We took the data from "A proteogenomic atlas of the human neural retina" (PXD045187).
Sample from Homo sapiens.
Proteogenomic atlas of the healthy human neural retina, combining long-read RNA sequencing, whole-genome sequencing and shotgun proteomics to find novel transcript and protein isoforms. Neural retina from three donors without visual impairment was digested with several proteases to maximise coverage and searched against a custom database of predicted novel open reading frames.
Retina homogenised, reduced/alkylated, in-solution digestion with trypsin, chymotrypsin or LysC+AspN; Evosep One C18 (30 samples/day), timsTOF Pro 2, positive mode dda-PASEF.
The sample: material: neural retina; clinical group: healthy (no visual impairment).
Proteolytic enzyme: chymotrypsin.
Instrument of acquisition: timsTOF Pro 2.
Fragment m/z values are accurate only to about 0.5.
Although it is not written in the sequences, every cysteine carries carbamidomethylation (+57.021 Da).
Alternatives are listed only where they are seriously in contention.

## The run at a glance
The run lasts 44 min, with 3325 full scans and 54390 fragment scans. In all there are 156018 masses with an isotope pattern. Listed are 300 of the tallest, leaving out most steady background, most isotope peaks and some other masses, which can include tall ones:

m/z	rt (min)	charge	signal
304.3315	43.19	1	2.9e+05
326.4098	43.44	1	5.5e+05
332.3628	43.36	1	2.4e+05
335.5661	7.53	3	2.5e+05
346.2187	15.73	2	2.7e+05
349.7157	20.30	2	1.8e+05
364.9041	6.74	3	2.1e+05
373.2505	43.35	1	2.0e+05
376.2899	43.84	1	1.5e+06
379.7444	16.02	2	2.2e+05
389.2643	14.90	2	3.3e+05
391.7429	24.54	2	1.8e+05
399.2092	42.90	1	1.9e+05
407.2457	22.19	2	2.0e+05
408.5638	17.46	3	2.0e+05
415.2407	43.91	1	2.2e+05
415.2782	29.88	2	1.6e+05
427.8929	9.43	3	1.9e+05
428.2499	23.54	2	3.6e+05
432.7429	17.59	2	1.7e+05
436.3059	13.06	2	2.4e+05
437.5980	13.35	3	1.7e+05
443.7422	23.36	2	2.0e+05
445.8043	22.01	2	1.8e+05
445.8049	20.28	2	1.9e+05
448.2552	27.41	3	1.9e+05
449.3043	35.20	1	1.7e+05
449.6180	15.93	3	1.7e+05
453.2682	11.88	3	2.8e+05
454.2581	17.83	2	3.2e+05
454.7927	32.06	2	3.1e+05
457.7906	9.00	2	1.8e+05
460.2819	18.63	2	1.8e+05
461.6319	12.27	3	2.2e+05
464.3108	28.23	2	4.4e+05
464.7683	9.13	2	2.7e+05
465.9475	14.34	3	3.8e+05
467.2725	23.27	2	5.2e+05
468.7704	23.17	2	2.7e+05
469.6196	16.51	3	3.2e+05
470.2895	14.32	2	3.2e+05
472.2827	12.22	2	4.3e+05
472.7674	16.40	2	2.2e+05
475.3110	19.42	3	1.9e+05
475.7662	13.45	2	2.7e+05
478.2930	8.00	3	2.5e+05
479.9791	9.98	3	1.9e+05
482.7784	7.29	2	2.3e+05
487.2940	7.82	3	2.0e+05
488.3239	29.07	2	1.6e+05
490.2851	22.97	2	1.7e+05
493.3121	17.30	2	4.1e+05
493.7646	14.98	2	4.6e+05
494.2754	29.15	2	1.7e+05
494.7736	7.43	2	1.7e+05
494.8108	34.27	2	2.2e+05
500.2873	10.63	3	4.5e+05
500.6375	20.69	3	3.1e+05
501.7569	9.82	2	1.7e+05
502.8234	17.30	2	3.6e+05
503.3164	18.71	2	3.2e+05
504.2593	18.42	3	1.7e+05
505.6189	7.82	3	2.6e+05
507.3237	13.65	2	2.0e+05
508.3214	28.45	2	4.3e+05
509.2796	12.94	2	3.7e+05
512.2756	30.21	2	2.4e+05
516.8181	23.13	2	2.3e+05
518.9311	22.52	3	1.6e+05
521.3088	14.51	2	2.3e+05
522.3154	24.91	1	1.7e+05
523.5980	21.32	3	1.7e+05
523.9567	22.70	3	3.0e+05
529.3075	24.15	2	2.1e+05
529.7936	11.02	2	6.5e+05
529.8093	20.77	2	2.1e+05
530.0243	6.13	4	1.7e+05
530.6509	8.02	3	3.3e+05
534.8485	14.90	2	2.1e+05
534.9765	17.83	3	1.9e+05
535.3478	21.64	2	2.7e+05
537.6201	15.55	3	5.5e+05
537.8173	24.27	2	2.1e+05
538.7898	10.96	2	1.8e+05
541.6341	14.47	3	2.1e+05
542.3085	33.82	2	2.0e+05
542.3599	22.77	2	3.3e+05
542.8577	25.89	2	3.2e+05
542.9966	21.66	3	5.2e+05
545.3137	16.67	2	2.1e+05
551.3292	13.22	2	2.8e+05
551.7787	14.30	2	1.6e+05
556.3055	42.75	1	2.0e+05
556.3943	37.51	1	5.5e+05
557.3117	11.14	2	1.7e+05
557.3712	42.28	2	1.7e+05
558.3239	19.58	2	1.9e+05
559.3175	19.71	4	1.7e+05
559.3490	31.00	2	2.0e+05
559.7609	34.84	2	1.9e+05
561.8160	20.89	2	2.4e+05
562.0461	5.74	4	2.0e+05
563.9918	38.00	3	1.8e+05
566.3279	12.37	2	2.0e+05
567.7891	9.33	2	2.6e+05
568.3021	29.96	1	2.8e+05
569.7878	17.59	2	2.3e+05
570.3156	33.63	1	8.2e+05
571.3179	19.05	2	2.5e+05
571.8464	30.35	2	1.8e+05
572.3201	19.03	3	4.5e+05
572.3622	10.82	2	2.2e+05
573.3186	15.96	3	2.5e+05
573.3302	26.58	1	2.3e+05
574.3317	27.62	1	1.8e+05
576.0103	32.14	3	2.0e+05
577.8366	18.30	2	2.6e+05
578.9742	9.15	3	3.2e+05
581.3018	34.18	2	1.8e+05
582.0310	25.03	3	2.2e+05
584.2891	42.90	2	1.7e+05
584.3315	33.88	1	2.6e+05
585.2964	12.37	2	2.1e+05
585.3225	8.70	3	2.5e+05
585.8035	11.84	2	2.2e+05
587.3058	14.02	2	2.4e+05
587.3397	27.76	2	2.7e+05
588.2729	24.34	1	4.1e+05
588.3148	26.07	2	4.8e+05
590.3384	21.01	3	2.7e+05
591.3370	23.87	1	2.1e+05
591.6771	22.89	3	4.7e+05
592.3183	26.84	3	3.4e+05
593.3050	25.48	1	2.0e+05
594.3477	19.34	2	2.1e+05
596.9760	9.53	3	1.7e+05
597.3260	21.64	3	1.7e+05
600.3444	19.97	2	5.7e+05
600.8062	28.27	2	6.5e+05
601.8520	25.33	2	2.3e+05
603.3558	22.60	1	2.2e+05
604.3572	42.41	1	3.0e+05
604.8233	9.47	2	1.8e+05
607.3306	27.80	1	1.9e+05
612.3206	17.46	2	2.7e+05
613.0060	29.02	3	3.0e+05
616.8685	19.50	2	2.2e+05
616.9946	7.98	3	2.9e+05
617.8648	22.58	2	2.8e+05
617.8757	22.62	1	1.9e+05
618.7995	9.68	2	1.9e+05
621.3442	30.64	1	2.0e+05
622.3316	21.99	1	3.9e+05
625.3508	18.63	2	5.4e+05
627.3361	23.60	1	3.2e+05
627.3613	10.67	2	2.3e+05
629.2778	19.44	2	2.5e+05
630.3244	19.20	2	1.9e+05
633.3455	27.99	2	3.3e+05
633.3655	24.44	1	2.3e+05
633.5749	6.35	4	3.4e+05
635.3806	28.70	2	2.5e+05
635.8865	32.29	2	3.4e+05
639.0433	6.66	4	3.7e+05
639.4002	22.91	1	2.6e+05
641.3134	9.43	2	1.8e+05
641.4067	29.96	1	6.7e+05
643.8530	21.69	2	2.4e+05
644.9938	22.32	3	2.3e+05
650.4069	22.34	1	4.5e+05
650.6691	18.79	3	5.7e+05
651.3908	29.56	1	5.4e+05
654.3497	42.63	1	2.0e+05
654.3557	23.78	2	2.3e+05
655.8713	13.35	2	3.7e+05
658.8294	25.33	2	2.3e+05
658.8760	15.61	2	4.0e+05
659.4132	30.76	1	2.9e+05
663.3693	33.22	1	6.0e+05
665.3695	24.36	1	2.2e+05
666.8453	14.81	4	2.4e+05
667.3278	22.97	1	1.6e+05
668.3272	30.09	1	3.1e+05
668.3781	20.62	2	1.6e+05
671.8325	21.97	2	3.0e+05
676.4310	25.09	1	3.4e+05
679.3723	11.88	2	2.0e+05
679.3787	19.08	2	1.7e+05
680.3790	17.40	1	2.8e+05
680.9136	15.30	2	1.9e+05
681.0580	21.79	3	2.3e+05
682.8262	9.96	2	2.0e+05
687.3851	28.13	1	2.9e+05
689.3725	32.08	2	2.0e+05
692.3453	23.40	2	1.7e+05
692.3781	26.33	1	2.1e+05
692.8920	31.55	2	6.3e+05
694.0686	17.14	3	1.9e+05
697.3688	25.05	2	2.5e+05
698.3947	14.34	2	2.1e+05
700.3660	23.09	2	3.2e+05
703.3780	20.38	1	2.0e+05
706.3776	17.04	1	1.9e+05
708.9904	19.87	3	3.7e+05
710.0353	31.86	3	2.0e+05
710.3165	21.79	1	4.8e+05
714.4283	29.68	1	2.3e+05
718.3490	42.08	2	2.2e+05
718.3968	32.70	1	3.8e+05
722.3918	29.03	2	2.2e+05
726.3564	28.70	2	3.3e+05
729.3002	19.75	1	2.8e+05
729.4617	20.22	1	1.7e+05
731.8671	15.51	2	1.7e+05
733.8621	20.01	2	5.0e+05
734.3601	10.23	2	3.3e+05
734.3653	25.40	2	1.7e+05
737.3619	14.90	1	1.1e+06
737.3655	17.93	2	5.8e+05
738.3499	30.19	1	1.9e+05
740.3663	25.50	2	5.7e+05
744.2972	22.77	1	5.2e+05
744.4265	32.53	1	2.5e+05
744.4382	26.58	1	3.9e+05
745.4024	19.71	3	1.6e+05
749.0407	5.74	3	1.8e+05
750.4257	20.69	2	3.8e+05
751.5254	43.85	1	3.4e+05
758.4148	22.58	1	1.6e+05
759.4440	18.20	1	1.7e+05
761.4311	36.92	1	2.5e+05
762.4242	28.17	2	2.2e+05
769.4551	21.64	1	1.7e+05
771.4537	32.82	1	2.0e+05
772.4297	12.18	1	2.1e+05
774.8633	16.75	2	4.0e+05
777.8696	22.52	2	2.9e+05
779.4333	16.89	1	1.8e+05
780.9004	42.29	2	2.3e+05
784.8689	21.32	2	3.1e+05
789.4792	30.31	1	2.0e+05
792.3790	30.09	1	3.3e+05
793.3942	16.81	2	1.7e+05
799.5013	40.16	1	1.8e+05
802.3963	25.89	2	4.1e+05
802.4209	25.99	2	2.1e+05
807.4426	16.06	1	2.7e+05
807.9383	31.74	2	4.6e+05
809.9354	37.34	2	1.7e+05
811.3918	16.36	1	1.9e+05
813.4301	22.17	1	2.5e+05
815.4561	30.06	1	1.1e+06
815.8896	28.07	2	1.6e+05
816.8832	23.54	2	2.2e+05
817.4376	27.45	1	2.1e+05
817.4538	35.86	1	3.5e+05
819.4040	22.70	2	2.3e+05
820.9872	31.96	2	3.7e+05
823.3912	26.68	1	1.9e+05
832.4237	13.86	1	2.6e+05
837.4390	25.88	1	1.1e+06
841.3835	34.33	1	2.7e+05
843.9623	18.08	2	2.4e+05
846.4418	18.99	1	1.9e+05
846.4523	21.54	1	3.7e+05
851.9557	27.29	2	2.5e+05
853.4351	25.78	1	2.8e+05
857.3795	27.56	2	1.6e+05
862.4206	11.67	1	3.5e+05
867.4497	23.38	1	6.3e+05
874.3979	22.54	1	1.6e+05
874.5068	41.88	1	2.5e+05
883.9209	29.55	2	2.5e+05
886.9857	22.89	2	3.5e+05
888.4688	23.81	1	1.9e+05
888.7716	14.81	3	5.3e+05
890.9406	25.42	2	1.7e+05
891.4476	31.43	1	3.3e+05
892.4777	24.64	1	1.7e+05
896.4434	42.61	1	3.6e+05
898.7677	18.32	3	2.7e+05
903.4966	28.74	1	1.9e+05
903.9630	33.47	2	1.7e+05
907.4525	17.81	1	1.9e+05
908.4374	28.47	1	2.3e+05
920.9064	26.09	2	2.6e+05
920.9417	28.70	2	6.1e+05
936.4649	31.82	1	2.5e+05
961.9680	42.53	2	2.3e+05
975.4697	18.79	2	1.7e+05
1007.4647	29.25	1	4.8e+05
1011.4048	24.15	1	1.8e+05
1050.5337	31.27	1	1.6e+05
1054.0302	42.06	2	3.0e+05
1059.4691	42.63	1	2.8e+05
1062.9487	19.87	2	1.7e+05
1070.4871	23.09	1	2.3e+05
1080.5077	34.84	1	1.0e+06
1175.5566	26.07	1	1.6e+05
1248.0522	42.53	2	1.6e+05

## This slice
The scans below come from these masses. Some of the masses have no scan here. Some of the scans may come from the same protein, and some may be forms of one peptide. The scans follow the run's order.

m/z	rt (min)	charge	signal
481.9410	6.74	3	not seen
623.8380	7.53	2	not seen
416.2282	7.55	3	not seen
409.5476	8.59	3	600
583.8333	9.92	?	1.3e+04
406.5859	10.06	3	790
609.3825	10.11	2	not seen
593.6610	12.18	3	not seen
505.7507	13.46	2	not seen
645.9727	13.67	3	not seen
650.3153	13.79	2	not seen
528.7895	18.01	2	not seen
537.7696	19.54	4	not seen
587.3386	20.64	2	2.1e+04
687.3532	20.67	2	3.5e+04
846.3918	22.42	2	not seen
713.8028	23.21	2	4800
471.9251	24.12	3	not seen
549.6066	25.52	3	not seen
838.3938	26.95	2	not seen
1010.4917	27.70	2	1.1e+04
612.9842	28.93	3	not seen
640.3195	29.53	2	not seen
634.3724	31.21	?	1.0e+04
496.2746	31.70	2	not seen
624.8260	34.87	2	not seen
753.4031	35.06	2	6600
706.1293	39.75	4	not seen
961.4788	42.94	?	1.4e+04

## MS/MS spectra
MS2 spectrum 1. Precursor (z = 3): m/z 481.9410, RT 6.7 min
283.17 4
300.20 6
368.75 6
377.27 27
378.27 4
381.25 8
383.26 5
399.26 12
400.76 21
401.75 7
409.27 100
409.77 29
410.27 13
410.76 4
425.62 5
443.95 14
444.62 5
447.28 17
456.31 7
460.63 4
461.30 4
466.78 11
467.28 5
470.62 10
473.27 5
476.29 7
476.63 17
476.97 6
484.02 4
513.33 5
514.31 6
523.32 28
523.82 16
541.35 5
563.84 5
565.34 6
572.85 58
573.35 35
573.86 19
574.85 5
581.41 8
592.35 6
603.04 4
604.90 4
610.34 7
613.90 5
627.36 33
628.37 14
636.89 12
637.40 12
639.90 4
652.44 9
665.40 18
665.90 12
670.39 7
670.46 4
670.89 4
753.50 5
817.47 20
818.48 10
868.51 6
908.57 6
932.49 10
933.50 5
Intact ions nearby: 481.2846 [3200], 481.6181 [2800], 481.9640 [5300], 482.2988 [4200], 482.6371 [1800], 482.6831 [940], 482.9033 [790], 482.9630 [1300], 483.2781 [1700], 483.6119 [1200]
Peak identities: y5 = 592.35; y7 = 817.47; y7++ = 409.27; y8 = 932.49; y8++ = 466.78; y9++ = 523.32; y10++ = 572.85; y11++ = 636.89; y12++ = 665.40; b3 = 300.20; b4 = 399.26; b6 = 627.36; b12++ = 639.90; b3-NH3 = 283.17; b4-H2O = 381.25; b6 isotope = 628.37; y7 isotope = 818.48; y8 isotope = 933.50
Rank 1: NGKVIDPKRAKAM[+15.9949], probability 99%

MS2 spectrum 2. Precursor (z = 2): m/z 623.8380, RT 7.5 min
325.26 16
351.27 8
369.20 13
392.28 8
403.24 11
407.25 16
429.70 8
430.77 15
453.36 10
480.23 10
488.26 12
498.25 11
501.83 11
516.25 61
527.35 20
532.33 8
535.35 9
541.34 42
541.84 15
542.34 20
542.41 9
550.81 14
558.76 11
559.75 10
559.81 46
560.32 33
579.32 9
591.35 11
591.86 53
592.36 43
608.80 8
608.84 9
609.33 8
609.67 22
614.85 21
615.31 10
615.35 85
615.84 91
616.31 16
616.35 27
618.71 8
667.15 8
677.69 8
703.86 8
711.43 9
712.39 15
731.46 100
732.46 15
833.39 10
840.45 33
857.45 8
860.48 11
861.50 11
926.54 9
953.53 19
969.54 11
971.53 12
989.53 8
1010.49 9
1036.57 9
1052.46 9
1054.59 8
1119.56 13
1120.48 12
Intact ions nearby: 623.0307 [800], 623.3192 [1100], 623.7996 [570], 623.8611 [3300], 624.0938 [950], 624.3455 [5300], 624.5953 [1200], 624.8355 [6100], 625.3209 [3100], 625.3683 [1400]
Peak identities: y3 = 407.25; y4 = 535.35; y6 = 731.46; y7 = 860.48; y7++ = 430.77; y8 = 989.53; y9++ = 559.81; b4 = 516.25; b6 = 712.39; b7 = 840.45; b9++ = 541.34; y8-H2O = 971.53; b3-H2O = 369.20; b4-H2O = 498.25; b9-H2O++ = 532.33; a4 = 488.26; p-H2O++ = 614.85; y6 isotope = 732.46
Rank 1: KEEEPVKKIM[+15.9949], probability 99%

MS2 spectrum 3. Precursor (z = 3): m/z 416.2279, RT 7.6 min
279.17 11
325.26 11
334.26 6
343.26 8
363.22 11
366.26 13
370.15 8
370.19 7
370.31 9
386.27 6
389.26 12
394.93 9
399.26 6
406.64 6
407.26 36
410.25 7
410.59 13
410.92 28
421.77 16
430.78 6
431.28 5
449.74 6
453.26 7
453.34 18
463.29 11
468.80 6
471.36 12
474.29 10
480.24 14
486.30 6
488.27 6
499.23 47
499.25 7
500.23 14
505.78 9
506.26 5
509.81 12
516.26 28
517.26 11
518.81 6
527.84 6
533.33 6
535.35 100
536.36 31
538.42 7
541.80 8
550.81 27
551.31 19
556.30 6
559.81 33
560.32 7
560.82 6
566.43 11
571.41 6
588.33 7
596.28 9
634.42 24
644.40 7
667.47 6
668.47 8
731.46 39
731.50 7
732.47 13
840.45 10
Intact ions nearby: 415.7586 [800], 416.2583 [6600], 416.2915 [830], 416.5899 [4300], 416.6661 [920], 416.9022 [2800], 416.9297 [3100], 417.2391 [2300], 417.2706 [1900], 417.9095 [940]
The same neutral mass as scan 2, in a different charge state and at about the same time. The peaks in common include scan 2's b4, b7, y3, y4, y6, y7++ and y9++.
Peak identities: y2 = 279.17; y3 = 407.26; y4 = 535.35; y5 = 634.42; y6 = 731.46; y6++ = 366.26; y7++ = 430.78; y9++ = 559.81; b4 = 516.26; b7 = 840.45; y3-H2O = 389.26; y7-H2O++ = 421.77; y9-H2O++ = 550.81; b3-NH3 = 370.15; b4-NH3 = 499.23; p-H2O+++ = 410.59; b4 isotope = 517.26; y4 isotope = 536.36
Rank 1: KEEEPVKKIM[+15.9949], probability 99%

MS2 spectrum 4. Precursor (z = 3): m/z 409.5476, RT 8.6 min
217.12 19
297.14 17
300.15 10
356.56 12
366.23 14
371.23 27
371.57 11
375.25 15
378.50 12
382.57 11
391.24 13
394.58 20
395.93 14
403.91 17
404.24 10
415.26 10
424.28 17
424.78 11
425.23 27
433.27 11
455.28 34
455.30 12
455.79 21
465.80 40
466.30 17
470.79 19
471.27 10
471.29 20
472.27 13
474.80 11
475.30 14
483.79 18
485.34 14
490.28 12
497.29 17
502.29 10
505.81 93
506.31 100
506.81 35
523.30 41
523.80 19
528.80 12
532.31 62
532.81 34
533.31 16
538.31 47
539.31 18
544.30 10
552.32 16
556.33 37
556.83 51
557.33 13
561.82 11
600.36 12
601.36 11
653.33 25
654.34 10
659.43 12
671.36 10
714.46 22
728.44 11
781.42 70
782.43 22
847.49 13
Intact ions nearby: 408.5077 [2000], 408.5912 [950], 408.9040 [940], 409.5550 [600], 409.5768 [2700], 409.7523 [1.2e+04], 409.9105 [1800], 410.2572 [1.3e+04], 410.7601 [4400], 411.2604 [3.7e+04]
Peak identities: y2 = 297.14; y3 = 425.23; y4 = 538.31; y5 = 653.33; y6 = 781.42; y6++ = 391.24; y7++ = 455.28; y8++ = 505.81; y9++ = 556.33; b2 = 217.12; b8++ = 465.80; b9++ = 523.30; b3-H2O = 300.15; b6-H2O = 671.36; y4 isotope = 539.31; y5 isotope = 654.34; y6 isotope = 782.43
Rank 1: DTTKKDLKDY, probability 99%

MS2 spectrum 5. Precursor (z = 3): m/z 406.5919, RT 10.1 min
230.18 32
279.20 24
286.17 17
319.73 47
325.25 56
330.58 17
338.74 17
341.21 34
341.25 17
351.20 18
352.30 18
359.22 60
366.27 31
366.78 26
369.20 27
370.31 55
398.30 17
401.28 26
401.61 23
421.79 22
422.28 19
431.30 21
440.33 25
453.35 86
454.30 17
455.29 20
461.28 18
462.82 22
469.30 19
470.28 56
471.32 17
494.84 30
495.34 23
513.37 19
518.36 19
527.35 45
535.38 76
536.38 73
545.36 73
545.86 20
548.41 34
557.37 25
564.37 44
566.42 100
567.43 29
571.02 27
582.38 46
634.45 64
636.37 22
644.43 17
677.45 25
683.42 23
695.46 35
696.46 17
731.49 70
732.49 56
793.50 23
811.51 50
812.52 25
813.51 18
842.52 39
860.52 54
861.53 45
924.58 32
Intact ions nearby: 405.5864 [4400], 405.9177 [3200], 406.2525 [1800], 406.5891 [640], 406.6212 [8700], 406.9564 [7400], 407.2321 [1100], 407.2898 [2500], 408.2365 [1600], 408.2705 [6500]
Peak identities: y2 = 279.20; y4 = 535.38; y5 = 634.45; y6 = 731.49; y6++ = 366.27; y7 = 860.52; y8++ = 494.84; y9++ = 545.36; b2 = 230.18; b6 = 683.42; b7 = 811.51; b8++ = 470.28; b3-NH3 = 341.25; b4-H2O = 469.30; b7-H2O = 793.50; b8-H2O++ = 461.28; b7 isotope = 812.52
Rank 1: KTKEPVKKIF, probability 99%

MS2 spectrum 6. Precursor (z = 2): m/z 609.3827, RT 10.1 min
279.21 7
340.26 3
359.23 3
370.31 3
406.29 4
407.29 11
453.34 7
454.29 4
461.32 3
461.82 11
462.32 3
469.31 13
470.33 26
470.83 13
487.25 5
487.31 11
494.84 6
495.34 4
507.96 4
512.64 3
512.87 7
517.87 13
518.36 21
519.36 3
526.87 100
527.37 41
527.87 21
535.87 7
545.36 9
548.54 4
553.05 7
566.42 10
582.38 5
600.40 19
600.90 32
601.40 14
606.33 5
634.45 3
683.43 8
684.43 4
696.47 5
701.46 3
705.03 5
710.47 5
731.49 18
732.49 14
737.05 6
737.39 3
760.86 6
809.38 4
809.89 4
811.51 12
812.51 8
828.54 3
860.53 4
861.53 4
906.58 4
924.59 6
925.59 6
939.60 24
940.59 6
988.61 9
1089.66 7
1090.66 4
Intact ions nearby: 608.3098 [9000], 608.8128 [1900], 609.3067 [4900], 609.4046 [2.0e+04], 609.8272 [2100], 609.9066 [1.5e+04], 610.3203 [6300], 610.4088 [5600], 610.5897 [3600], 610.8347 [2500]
Same neutral mass as scan 5, in a different charge state and at about the same time. Shared peaks include that scan's b6, b7, y2, y5, y6, y7, y8++ and y9++.
Peak identities: y2 = 279.21; y3 = 407.29; y5 = 634.45; y6 = 731.49; y7 = 860.53; y8 = 988.61; y8++ = 494.84; y9 = 1089.66; y9++ = 545.36; b4 = 487.31; b6 = 683.43; b7 = 811.51; b8 = 939.60; b9++ = 526.87; y4-NH3 = 518.36; b3-H2O = 340.26; b4-H2O = 469.31; b5-H2O = 566.42; b4-NH3 or b8++ = 470.33; p-H2O++ = 600.40; y4-NH3 isotope = 519.36; b6 isotope = 684.43; b7 isotope = 812.51; b8 isotope = 940.59; y9 isotope = 1090.66
Rank 1: KTKEPVKKIF, probability 99%

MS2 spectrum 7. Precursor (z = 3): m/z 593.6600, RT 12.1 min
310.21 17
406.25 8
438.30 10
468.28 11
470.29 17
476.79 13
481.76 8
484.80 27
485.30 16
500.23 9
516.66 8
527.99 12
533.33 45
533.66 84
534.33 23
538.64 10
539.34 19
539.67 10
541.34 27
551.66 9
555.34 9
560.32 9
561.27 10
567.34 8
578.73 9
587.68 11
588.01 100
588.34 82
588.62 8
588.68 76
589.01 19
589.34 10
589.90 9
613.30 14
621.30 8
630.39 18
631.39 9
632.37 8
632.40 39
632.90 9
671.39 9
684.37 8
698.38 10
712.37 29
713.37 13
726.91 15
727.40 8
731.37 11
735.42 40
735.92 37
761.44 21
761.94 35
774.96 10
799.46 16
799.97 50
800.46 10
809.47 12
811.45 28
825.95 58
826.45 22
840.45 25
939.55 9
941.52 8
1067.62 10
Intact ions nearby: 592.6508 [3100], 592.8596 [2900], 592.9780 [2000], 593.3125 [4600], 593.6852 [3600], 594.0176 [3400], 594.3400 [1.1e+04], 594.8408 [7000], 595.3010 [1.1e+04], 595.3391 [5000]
Compared with scan 3, the neutral mass is about 532.30 Da heavier. Shared peaks include scan 3's b7. Moved by the same mass, divided by the ion's charge: scan 3's y2 to 811.45 (y6 here), y3 to 939.55 (y7 here), y4 to 1067.62 (y8 here), y6++ to 632.40 (y10++ here), y9++ to 825.95 (y13++ here).
Peak identities: y2 = 310.21; y3 = 438.30; y4 = 567.34; y5 = 698.38; y6 = 811.45; y6++ = 406.25; y7 = 939.55; y7++ = 470.29; y8 = 1067.62; y10++ = 632.40; y12++ = 761.44; y13++ = 825.95; b5 = 613.30; b6 = 712.37; b7 = 840.45; b8++ = 484.80; b9++ = 541.34; b11++ = 671.39; b12++ = 735.42; b13++ = 799.46; b13+++ = 533.66; p-H2O+++ = 588.01; b6 isotope = 713.37
Rank 1: KEEEPVKKIMEKKY, probability 99%

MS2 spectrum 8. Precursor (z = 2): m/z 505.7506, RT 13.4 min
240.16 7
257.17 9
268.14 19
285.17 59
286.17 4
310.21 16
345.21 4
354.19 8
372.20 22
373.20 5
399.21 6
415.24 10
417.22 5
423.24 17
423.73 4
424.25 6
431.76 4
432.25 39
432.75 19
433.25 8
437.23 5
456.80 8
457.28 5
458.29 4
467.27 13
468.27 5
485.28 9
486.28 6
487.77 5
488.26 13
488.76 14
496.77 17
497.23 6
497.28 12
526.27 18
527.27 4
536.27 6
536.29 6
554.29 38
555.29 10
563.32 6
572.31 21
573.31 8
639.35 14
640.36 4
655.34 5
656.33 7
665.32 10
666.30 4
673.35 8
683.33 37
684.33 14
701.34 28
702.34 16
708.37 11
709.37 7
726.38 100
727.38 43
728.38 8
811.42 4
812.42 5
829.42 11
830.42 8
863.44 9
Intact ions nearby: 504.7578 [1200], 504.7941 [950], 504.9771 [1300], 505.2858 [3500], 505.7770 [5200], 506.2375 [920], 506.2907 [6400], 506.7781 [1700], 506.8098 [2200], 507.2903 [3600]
Peak identities: y2 = 310.21; y4 = 526.27; y5 = 639.35; y6 = 726.38; y7 = 863.44; y7++ = 432.25; b2 = 285.17; b3 = 372.20; b4 = 485.28; b5 = 572.31; b6 = 701.34; b7 = 829.42; b7++ = 415.24; y6-H2O = 708.37; b3-H2O = 354.19; b4-H2O = 467.27; b5-H2O = 554.29; b6-H2O = 683.33; b7-H2O = 811.42; b7-NH3 = 812.42; a2 = 257.17; a4 = 457.28; a6 = 673.35; p-H2O++ = 496.77; b3 isotope = 373.20; b4-H2O isotope = 468.27; y4 isotope = 527.27; b5-H2O isotope = 555.29; b5 isotope = 573.31; y5 isotope = 640.36; b6-H2O isotope = 684.33; b6 isotope = 702.34; y6 isotope = 727.38
Rank 1: FHSLSEKY, probability 99%

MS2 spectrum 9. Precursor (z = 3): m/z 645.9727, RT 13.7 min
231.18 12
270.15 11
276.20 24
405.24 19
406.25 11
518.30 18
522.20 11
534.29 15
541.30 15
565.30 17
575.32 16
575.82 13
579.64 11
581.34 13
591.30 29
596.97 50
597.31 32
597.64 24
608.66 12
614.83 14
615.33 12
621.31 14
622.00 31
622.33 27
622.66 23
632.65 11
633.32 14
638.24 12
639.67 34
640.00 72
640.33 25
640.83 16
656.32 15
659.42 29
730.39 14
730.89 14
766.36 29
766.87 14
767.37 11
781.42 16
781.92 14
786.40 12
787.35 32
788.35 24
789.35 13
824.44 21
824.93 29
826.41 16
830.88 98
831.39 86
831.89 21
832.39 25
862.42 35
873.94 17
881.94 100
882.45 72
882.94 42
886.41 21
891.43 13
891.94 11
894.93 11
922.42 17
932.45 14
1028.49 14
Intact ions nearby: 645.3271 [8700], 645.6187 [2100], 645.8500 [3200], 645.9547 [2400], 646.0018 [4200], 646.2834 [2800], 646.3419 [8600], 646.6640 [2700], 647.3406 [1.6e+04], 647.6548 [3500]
Peak identities: y4 = 541.30; y5 = 656.32; y6 = 787.35; y7 = 886.41; y9++ = 565.30; y10++ = 614.83; y13++ = 766.36; y14++ = 830.88; y15++ = 894.93; y15+++ = 596.97; b2 = 276.20; b3 = 405.24; b5 = 621.31; b8 = 922.42; b10++ = 575.32; b14++ = 826.41; b15-H2O++ = 881.94; p-H2O+++ = 640.00
Rank 1: FKESESVDKVMDQKEH, probability 99%

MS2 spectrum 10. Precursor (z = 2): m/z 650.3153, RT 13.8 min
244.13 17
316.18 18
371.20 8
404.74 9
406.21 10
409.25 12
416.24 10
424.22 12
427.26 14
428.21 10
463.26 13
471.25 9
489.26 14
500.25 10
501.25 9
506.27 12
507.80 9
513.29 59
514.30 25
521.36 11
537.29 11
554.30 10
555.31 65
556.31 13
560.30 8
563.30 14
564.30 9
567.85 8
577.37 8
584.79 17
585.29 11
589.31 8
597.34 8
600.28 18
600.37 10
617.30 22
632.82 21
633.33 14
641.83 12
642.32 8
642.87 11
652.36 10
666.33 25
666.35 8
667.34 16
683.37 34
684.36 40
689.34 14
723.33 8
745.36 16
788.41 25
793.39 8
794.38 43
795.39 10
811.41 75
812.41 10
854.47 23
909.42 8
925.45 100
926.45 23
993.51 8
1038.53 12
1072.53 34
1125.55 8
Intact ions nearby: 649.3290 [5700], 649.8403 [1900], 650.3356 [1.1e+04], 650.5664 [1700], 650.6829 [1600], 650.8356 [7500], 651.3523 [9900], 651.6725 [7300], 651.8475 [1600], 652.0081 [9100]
Peak identities: y4 = 427.26; y6 = 555.31; y7 = 683.37; y8 = 811.41; y8++ = 406.21; y9 = 925.45; y9++ = 463.26; y10 = 1038.53; y11 = 1125.55; y11++ = 563.30; b5 = 489.26; b6 = 617.30; b7 = 745.36; y4-H2O = 409.25; y6-H2O = 537.29; y7-NH3 = 666.33; y8-H2O = 793.39; y8-NH3 = 794.38; b3-H2O = 244.13; b5-H2O = 471.25; b6-NH3 = 600.28; a6 = 589.31; y6 isotope = 556.31; y8-NH3 isotope = 795.39; y8 isotope = 812.41; y9 isotope = 926.45
Rank 1: SSSLNQQGAHSAL, probability 99%

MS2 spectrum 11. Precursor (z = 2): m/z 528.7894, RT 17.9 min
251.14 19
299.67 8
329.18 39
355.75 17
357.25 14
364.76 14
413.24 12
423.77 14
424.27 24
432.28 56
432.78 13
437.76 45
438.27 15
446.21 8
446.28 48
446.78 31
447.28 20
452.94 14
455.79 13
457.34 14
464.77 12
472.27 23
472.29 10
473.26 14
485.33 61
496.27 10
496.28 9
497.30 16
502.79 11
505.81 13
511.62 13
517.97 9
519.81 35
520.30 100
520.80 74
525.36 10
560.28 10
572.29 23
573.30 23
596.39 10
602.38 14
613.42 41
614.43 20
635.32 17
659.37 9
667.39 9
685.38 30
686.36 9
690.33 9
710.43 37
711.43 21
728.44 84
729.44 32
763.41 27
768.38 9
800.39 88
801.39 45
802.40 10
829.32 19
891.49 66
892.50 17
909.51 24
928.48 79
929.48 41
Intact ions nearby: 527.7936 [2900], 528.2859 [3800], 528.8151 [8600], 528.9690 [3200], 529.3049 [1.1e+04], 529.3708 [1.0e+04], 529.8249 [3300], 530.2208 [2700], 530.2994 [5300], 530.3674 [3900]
Peak identities: y2 = 329.18; y4 = 572.29; y5 = 685.38; y6 = 800.39; y7 = 928.48; y7++ = 464.77; b4 = 485.33; b5 = 613.42; b6 = 728.44; b7 = 891.49; b7++ = 446.28; y5-H2O = 667.39; b5-NH3 = 596.39; b6-H2O = 710.43; p-H2O++ = 519.81; b5 isotope = 614.43; y5 isotope = 686.36; b6 isotope = 729.44; y6 isotope = 801.39; b7 isotope = 892.50; y7 isotope = 929.48
Rank 1: KKDLKDYF, probability 99%

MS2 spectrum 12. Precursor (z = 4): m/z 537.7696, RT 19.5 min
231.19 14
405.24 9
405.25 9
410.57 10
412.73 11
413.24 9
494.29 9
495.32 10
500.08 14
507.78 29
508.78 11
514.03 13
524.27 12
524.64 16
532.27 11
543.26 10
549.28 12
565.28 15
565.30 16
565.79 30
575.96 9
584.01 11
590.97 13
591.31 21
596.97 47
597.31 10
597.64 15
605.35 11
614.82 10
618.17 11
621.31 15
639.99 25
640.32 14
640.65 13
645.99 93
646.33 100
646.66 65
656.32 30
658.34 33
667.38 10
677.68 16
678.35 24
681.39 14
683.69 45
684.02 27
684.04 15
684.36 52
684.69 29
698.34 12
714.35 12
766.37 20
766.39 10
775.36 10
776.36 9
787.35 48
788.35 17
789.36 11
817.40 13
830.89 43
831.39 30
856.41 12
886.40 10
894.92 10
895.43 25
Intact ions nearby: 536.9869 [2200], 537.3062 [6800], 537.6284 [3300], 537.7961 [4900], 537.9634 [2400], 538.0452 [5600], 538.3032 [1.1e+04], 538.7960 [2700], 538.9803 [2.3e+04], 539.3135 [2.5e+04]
Compared with scan 9, the neutral mass is about 212.15 Da heavier. Shared peaks include that scan's y6, y7, y9++, y10++, y13++, y14++, y15++ and y15+++. Moved by the same mass, divided by the ion's charge: scan 9's b10++ to 681.39 (b12++ here).
Peak identities: y3 = 413.24; y5 = 656.32; y6 = 787.35; y7 = 886.40; y9++ = 565.30; y10++ = 614.82; y11++ = 658.34; y13++ = 766.37; y14++ = 830.89; y15++ = 894.92; y15+++ = 596.97; y16+++ = 646.33; y17+++ = 683.69; b12++ = 681.39; y4-NH3 = 524.27; y6 isotope = 788.35
Rank 1: VLFKESESVDKVMDQKEH, probability 99%

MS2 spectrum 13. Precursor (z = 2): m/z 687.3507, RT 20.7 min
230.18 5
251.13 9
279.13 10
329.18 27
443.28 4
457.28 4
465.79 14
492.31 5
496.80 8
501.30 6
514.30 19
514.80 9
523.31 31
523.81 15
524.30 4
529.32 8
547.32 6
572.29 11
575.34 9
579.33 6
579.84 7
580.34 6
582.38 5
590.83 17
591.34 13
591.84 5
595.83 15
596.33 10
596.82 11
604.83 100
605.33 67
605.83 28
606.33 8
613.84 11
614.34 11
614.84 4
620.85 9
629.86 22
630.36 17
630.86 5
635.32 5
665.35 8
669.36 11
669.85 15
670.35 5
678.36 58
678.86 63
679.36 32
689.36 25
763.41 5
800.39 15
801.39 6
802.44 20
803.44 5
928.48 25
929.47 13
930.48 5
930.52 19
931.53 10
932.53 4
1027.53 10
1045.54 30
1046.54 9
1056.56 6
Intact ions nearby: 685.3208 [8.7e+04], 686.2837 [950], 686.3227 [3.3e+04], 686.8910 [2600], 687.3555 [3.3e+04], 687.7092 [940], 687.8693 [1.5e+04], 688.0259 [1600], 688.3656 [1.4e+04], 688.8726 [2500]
Against scan 4, this peptide measures about 147.07 Da heavier. The peaks in common include that scan's b8++ and b9++. Shifted by that mass, divided by the ion's charge: scan 4's y3 to 572.29 (y4 here), y5 to 800.39 (y6 here), y6 to 928.48 (y7 here), y8++ to 579.33 (y9++ here), y9++ to 629.86 (y10++ here).
Peak identities: y2 = 329.18; y4 = 572.29; y6 = 800.39; y7 = 928.48; y8 = 1056.56; y9++ = 579.33; y10++ = 629.86; b6 = 689.36; b7 = 802.44; b8 = 930.52; b8++ = 465.79; b9 = 1045.54; b9++ = 523.31; b10++ = 604.83; b9-H2O = 1027.53; p-H2O++ = 678.36; y6 isotope = 801.39; b7 isotope = 803.44; y7 isotope = 929.47; b8 isotope = 931.53; b9 isotope = 1046.54
Rank 1: DTTKKDLKDYF, probability 99%

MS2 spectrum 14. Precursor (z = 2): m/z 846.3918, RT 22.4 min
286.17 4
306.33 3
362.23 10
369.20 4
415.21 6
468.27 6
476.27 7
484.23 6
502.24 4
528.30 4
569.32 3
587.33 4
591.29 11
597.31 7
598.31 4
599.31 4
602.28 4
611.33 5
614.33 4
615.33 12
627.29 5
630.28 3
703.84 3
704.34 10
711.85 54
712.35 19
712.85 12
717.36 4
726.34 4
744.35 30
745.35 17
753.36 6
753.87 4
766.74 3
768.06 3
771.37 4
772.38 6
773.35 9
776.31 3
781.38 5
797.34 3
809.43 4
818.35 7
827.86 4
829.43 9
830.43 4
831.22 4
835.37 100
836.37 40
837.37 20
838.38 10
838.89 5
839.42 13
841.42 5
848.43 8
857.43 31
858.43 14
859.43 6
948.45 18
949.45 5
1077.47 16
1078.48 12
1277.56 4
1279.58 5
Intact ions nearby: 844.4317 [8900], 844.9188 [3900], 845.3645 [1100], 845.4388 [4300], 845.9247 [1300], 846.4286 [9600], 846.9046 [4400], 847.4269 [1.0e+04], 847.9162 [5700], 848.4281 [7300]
Peak identities: y3 = 362.23; y4 = 476.27; y5 = 591.29; y7 = 835.37; y8 = 948.45; y9 = 1077.47; y11 = 1277.56; y12++ = 703.84; y13++ = 753.36; b3 = 286.17; b4 = 415.21; b5 = 502.24; b6 = 615.33; b7 = 744.35; b8 = 857.43; y7-NH3 = 818.35; b5-H2O = 484.23; b6-H2O = 597.31; b7-H2O = 726.34; b8-H2O = 839.42; a6 = 587.33; a8 = 829.43; b7 isotope = 745.35; y7 isotope = 836.37; b8 isotope = 858.43; y8 isotope = 949.45; y9 isotope = 1078.48
Rank 1: GEVESIELPM[+15.9949]DNKTN, probability 99%

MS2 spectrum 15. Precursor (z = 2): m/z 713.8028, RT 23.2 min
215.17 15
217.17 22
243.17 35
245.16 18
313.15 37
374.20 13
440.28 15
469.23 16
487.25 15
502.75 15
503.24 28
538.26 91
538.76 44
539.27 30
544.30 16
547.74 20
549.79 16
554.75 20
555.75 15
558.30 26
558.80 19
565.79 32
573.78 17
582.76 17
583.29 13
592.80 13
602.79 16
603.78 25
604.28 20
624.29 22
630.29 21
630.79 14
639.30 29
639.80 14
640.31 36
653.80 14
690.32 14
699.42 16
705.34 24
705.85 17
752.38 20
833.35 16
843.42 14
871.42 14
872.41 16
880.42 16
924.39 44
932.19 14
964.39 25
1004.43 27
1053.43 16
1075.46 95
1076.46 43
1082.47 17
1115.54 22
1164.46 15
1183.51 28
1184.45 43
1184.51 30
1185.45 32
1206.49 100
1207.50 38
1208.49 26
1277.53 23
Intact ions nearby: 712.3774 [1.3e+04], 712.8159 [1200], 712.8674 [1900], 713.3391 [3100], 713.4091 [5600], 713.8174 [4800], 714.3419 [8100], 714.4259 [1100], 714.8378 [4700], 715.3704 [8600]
Peak identities: y5 = 538.26; y8 = 924.39; y9 = 1053.43; y10 = 1184.45; y10++ = 592.80; b2 = 243.17; b3 = 374.20; b4 = 503.24; b5 = 604.28; b8 = 1004.43; b8++ = 502.75; b9 = 1075.46; b10 = 1206.49; b10++ = 603.78; b11 = 1277.53; b11++ = 639.30; b7-H2O = 871.42; b7-NH3 = 872.41; a2 = 215.17; b9 isotope = 1076.46; b10 isotope = 1207.50
Rank 1: IEMETREDAMAM, probability 99%

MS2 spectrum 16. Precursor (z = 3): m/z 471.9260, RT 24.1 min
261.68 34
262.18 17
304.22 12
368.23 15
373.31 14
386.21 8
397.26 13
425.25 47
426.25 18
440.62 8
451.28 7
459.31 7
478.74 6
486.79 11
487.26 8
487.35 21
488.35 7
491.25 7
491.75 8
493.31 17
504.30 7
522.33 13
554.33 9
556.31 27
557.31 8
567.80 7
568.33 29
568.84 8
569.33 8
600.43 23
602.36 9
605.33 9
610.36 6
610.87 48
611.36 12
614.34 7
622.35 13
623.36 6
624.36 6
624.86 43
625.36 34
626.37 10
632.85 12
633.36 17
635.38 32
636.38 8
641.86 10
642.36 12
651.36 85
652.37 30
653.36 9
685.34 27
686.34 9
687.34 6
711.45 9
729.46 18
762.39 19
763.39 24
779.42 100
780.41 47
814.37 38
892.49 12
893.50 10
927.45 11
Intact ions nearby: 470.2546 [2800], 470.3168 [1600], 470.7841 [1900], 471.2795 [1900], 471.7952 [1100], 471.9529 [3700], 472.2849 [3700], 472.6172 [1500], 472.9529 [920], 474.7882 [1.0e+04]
Peak identities: y5 = 651.36; y6 = 779.42; b4 = 368.23; b5 = 425.25; b6++ = 261.68; b7 = 635.38; b8 = 763.39; b11++ = 568.33; b12++ = 624.86; y5-H2O = 633.36; y6-NH3 = 762.39; a5 = 397.26; y4 or b6 = 522.33; y7 or b9 = 892.49; b5 isotope = 426.25; b7 isotope = 636.38; y5 isotope = 652.37; y6 isotope = 780.41
Rank 1: GRGPGPLQERSLF, probability 99%

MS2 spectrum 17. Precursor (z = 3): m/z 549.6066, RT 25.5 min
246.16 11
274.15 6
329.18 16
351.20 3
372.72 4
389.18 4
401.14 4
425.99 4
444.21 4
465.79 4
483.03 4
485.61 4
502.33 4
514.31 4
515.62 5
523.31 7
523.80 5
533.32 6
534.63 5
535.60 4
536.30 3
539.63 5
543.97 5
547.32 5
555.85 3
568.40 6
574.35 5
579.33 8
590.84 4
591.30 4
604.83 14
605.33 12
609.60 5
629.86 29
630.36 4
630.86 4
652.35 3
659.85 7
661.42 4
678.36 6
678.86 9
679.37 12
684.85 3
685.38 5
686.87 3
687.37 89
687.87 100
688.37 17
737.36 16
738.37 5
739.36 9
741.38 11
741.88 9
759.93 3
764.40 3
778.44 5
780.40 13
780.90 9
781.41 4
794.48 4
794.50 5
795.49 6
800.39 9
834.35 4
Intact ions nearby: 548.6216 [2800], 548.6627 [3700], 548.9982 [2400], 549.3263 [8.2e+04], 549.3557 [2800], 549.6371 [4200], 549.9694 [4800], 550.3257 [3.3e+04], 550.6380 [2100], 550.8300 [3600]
Relative to scan 13, the neutral mass is about 273.11 Da heavier. Recurring here: that scan's y2, y6 and y10++. Moved by the same mass, divided by the ion's charge: scan 13's b10++ to 741.38 (b12++ here).
Peak identities: y2 = 329.18; y3 = 444.21; y5 = 685.38; y6 = 800.39; y10++ = 629.86; y11++ = 687.37; y12++ = 780.40; b2 = 274.15; b3 = 389.18; b5 = 591.30; b12++ = 741.38; a2 = 246.16
Rank 1: SWDTTKKDLKDYF, probability 99%

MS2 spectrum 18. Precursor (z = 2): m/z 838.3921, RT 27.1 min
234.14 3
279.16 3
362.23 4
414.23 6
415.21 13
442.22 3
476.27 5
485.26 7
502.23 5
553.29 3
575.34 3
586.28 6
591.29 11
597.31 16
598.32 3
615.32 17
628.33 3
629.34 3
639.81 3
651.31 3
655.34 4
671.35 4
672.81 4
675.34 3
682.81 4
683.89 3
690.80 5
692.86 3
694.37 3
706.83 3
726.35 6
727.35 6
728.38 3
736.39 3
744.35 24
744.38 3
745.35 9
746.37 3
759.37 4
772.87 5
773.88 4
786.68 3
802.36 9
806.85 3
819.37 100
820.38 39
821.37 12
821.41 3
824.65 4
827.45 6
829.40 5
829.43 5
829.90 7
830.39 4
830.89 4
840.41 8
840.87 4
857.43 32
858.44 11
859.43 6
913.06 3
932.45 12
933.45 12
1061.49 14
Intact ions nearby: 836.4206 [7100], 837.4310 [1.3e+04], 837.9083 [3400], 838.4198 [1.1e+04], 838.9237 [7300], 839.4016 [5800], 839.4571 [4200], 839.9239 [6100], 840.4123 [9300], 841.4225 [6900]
Compared with scan 14, the neutral mass is about 16.00 Da lighter. Shared peaks include that scan's b4, b5, b6, b7, b8, y3, y4 and y5. Shifted by that mass: scan 14's y7 to 819.37, y8 to 932.45, y9 to 1061.49.
Peak identities: y2 = 234.14; y3 = 362.23; y4 = 476.27; y5 = 591.29; y7 = 819.37; y8 = 932.45; y9 = 1061.49; b4 = 415.21; b5 = 502.23; b6 = 615.32; b7 = 744.35; b8 = 857.43; y7-NH3 = 802.36; b6-H2O = 597.31; b7-H2O = 726.35; y7 isotope = 820.38; b8 isotope = 858.44
Rank 1: GEVESIELPMDNKTN, probability 99%

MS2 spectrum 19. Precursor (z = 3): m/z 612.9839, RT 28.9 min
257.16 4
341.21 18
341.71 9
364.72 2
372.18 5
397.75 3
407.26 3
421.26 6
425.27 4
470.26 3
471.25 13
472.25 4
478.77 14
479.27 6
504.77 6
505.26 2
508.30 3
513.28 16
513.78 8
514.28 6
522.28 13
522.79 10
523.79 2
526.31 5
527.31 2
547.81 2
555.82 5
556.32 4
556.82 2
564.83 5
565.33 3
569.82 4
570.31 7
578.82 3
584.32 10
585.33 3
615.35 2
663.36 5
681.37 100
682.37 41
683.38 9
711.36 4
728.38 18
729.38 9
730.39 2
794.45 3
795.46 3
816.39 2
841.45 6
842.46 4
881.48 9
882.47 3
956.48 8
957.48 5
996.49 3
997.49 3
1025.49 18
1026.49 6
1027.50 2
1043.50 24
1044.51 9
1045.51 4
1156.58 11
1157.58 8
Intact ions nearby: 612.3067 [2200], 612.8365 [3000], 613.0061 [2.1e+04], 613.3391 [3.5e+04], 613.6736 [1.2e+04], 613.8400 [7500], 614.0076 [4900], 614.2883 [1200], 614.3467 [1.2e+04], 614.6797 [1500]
Peak identities: y4 = 421.26; y6 = 681.37; y7 = 794.45; b3 = 341.21; b9 = 1043.50; b9++ = 522.28; b10 = 1156.58; b10++ = 578.82; b5-NH3 = 565.33; b9-H2O = 1025.49; b9-H2O++ = 513.28; y6 isotope = 682.37; b9-H2O isotope = 1026.49; b9 isotope = 1044.51; b10 isotope = 1157.58
Rank 1: ILNKINEAFIEMATTE, probability 90%; alternatively NLRETNLDSLPLVDTH, probability 5%
Different peptides fit this precursor.

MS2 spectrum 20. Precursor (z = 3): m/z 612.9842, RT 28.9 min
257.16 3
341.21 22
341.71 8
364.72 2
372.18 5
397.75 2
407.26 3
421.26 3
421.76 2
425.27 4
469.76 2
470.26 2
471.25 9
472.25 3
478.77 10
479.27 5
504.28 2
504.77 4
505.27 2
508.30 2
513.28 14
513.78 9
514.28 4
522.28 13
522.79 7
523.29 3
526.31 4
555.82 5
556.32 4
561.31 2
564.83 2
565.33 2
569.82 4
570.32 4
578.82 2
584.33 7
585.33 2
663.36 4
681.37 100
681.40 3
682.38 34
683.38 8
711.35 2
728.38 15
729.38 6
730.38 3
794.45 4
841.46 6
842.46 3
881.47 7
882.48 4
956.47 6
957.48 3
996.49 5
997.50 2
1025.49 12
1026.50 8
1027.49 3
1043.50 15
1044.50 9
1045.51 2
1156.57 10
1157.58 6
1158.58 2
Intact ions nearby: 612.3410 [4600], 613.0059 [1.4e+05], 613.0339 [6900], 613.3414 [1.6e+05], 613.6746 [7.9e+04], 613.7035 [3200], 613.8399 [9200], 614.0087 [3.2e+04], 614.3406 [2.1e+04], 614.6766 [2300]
Same precursor as scan 19 and at about the same time. Recurring here: scan 19's b3, b9, b9++, b10, b10++, y4, y6 and y7.
Peak identities: y4 = 421.26; y6 = 681.37; y7 = 794.45; b3 = 341.21; b9 = 1043.50; b9++ = 522.28; b10 = 1156.57; b10++ = 578.82; b9-H2O = 1025.49; b9-H2O++ = 513.28; b9-H2O isotope = 1026.50; b9 isotope = 1044.50; b10 isotope = 1157.58
Rank 1: ILNKINEAFIEMATTE, probability 90%; alternatively NLRETNLDSLPLVDTH, probability 5%
Different peptides fit this precursor.

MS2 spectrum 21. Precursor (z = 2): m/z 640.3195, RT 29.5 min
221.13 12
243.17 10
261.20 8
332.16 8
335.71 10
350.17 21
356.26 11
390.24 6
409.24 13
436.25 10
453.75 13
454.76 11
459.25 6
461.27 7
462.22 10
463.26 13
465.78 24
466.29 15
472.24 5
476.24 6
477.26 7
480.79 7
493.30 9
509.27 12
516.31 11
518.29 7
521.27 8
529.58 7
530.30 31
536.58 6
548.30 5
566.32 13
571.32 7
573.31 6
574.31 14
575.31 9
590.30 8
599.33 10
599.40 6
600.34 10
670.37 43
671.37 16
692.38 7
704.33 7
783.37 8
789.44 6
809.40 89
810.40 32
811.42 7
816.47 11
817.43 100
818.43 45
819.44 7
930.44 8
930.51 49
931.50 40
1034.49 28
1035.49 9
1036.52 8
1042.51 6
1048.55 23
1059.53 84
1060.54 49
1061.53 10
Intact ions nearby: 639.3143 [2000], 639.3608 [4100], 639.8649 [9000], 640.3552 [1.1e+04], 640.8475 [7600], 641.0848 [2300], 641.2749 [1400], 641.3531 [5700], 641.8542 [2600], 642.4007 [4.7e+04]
Peak identities: y2 = 221.13; y3 = 350.17; y4 = 463.26; y7 = 810.40; b2 = 243.17; b3 = 356.26; b5 = 599.33; b6 = 670.37; b6++ = 335.71; b7 = 817.43; b7++ = 409.24; b8 = 930.51; b8++ = 465.78; b9 = 1059.53; b9++ = 530.30; y3-H2O = 332.16; b9-NH3 = 1042.51; a5 = 571.32; a7 = 789.44; b6 isotope = 671.37; y7 isotope = 811.42; b7 isotope = 818.43; b9 isotope = 1060.54
Rank 1: NKINEAFIEMA, probability 99%

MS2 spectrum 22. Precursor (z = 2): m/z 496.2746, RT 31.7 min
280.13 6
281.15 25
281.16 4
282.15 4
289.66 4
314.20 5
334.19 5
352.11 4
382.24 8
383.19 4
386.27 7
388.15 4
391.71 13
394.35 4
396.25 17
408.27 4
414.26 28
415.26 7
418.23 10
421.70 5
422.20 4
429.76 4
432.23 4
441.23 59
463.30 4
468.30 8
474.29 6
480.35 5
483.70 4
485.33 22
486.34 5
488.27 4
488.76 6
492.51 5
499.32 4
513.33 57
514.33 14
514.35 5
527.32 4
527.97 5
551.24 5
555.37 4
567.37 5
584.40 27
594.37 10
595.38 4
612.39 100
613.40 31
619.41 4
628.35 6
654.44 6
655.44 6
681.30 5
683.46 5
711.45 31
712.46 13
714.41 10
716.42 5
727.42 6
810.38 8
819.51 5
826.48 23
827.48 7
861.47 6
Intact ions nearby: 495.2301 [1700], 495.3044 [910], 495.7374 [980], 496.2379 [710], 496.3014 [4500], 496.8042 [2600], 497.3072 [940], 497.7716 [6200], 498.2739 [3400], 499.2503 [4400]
Peak identities: y2 = 281.15; y7 = 819.51; b4 = 414.26; b5 = 513.33; b6 = 612.39; b7 = 711.45; b8 = 826.48; b4-H2O = 396.25; b6-H2O = 594.37; a4 = 386.27; a5 = 485.33; a6 = 584.40; b4 isotope = 415.26; b5 isotope = 514.33; b6 isotope = 613.40; b7 isotope = 712.46; b8 isotope = 827.48
Rank 1: GDKLVVVDF, probability 99%

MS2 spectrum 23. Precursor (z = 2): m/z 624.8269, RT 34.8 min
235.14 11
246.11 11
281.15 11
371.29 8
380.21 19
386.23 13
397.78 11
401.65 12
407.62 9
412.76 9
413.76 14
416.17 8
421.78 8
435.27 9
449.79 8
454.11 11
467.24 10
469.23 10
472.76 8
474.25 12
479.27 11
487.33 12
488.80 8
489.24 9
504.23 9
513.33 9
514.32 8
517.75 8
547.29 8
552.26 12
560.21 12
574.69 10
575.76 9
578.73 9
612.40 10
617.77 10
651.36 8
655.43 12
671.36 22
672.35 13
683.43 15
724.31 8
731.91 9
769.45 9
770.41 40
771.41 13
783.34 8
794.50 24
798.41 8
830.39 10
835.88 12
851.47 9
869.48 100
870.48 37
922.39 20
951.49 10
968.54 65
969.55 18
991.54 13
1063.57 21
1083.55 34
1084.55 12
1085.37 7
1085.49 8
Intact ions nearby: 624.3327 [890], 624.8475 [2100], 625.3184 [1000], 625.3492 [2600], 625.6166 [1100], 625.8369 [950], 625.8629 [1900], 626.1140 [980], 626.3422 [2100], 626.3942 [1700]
Relative to scan 22, the neutral mass is about 257.10 Da heavier. Shared peaks include that scan's y2. Moved by the same mass: that scan's b4 to 671.36 (b7 here), b5 to 770.41 (b8 here), b6 to 869.48 (b9 here), b7 to 968.54 (b10 here), b8 to 1083.55 (b11 here).
Peak identities: y2 = 281.15; y3 = 380.21; y4 = 479.27; y9 = 991.54; b7 = 671.36; b8 = 770.41; b9 = 869.48; b10 = 968.54; b11 = 1083.55; b9-H2O = 851.47; b10-NH3 = 951.49; b8 isotope = 771.41; b9 isotope = 870.48; b10 isotope = 969.55; b11 isotope = 1084.55
Rank 1: DAAGDKLVVVDF, probability 99%

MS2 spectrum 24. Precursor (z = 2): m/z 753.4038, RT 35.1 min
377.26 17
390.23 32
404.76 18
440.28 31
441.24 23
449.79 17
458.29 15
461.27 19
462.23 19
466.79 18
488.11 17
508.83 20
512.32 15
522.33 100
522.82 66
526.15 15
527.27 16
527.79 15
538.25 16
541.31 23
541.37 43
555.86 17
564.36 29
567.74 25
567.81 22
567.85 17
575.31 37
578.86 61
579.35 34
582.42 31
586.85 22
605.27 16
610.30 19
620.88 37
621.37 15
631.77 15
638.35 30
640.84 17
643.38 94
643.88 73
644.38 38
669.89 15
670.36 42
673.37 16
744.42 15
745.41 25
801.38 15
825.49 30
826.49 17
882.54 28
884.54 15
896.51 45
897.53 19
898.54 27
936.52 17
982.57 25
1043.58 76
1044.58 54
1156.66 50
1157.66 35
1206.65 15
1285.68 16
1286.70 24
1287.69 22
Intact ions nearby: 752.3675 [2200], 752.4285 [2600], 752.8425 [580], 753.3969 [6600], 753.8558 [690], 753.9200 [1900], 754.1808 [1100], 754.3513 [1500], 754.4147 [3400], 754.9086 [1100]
Relative to scan 21, this peptide measures about 226.17 Da heavier. Moved by the same mass, divided by the ion's charge: scan 21's b3 to 582.42 (b5 here), b5 to 825.49 (b7 here), b6 to 896.51 (b8 here), b7 to 1043.58 (b9 here), b7++ to 522.33 (b9++ here).
Peak identities: y5 = 610.30; b5 = 582.42; b7 = 825.49; b8 = 896.51; b9 = 1043.58; b9++ = 522.33; b10 = 1156.66; b10++ = 578.86; b11 = 1285.68; b11++ = 643.38; b5-H2O = 564.36; p-H2O++ = 744.42; b7 isotope = 826.49; b8 isotope = 897.53; b9 isotope = 1044.58; b10 isotope = 1157.66
Rank 1: ILNKINEAFIEMA, probability 99%

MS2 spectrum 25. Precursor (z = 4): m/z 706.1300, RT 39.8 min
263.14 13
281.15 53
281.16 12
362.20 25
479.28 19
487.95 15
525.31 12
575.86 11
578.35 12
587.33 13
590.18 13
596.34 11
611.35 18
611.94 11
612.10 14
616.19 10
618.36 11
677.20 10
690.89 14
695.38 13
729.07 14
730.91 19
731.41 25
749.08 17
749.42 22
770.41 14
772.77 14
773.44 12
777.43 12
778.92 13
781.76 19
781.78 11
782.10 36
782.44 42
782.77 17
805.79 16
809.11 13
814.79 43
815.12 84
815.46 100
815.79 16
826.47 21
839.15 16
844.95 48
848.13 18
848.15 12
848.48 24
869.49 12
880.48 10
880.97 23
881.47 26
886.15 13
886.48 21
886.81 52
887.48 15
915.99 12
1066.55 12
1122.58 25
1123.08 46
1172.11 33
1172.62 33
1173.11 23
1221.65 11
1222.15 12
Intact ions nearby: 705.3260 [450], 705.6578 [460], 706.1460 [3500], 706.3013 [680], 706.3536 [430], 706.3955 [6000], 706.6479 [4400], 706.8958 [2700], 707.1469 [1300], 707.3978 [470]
Peak identities: y2 = 281.15; y4 = 479.28; y5 = 578.35; b12++ = 695.38; b13++ = 730.91; b15++ = 844.95; b16++ = 880.48; b17++ = 915.99; b20++ = 1066.55; b21++ = 1123.08; b22++ = 1172.62; b23++ = 1222.15; b23+++ = 815.12; y2-H2O = 263.14; y3-H2O = 362.20; y15++ or b22+++ = 781.76; b25+++ or a8 = 886.48
Rank 1: VKQIESKTAFQEALDAAGDKLVVVDF, probability 99%

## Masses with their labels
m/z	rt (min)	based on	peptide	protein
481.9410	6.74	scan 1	NGKVIDPKRAKAM[+15.9949]	HNRNPD
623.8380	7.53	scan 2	KEEEPVKKIM[+15.9949]	HNRNPD
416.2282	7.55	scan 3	KEEEPVKKIM[+15.9949]	HNRNPD
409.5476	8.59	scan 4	DTTKKDLKDY	HNRNPD
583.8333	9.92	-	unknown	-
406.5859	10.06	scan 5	KTKEPVKKIF	HNRNPD
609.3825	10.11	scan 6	KTKEPVKKIF	HNRNPD
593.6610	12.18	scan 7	KEEEPVKKIMEKKY	HNRNPD
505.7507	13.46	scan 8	FHSLSEKY	TXN
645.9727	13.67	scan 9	FKESESVDKVMDQKEH	HNRNPD
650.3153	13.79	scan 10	SSSLNQQGAHSAL	MATR3
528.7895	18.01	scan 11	KKDLKDYF	HNRNPD (or a close relative)
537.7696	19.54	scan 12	VLFKESESVDKVMDQKEH	HNRNPD
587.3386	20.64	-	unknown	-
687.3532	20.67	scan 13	DTTKKDLKDYF	HNRNPD
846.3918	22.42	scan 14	GEVESIELPM[+15.9949]DNKTN	HNRNPD
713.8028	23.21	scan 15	IEMETREDAMAM	MATR3
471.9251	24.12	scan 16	GRGPGPLQERSLF	MATR3
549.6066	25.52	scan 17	SWDTTKKDLKDYF	HNRNPD
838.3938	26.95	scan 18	GEVESIELPMDNKTN	HNRNPD
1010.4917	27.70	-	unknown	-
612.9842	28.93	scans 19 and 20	ILNKINEAFIEMATTE	MATR3
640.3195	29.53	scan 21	NKINEAFIEMA	MATR3
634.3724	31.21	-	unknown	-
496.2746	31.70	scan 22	GDKLVVVDF	TXN
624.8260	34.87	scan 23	DAAGDKLVVVDF	TXN
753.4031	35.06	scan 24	ILNKINEAFIEMA	MATR3
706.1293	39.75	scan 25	VKQIESKTAFQEALDAAGDKLVVVDF	TXN
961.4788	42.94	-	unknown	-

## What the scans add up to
- Scans 1, 2, 3, 4, 5, 6, 7, 9, 11, 12, 13, 14, 17 and 18: 11 peptides of Heterogeneous nuclear ribonucleoprotein D0 (HNRNPD, Q14103). These scans cover residues 105-117, 143-160, 163-185, 206-220 and 231-244 of its 355 residues. 1 of the peptides could also come from a close relative.
- Scans 8, 22, 23 and 25: 4 peptides of Thioredoxin (TXN, P10599). These scans cover residues 2-27 and 42-49 of its 105 residues.
- Scans 10, 15, 16, 19, 20, 21 and 24: 6 peptides of Matrin-3 (MATR3, P43243). These scans cover residues 61-73, 254-266, 430-445 and 537-548 of its 847 residues.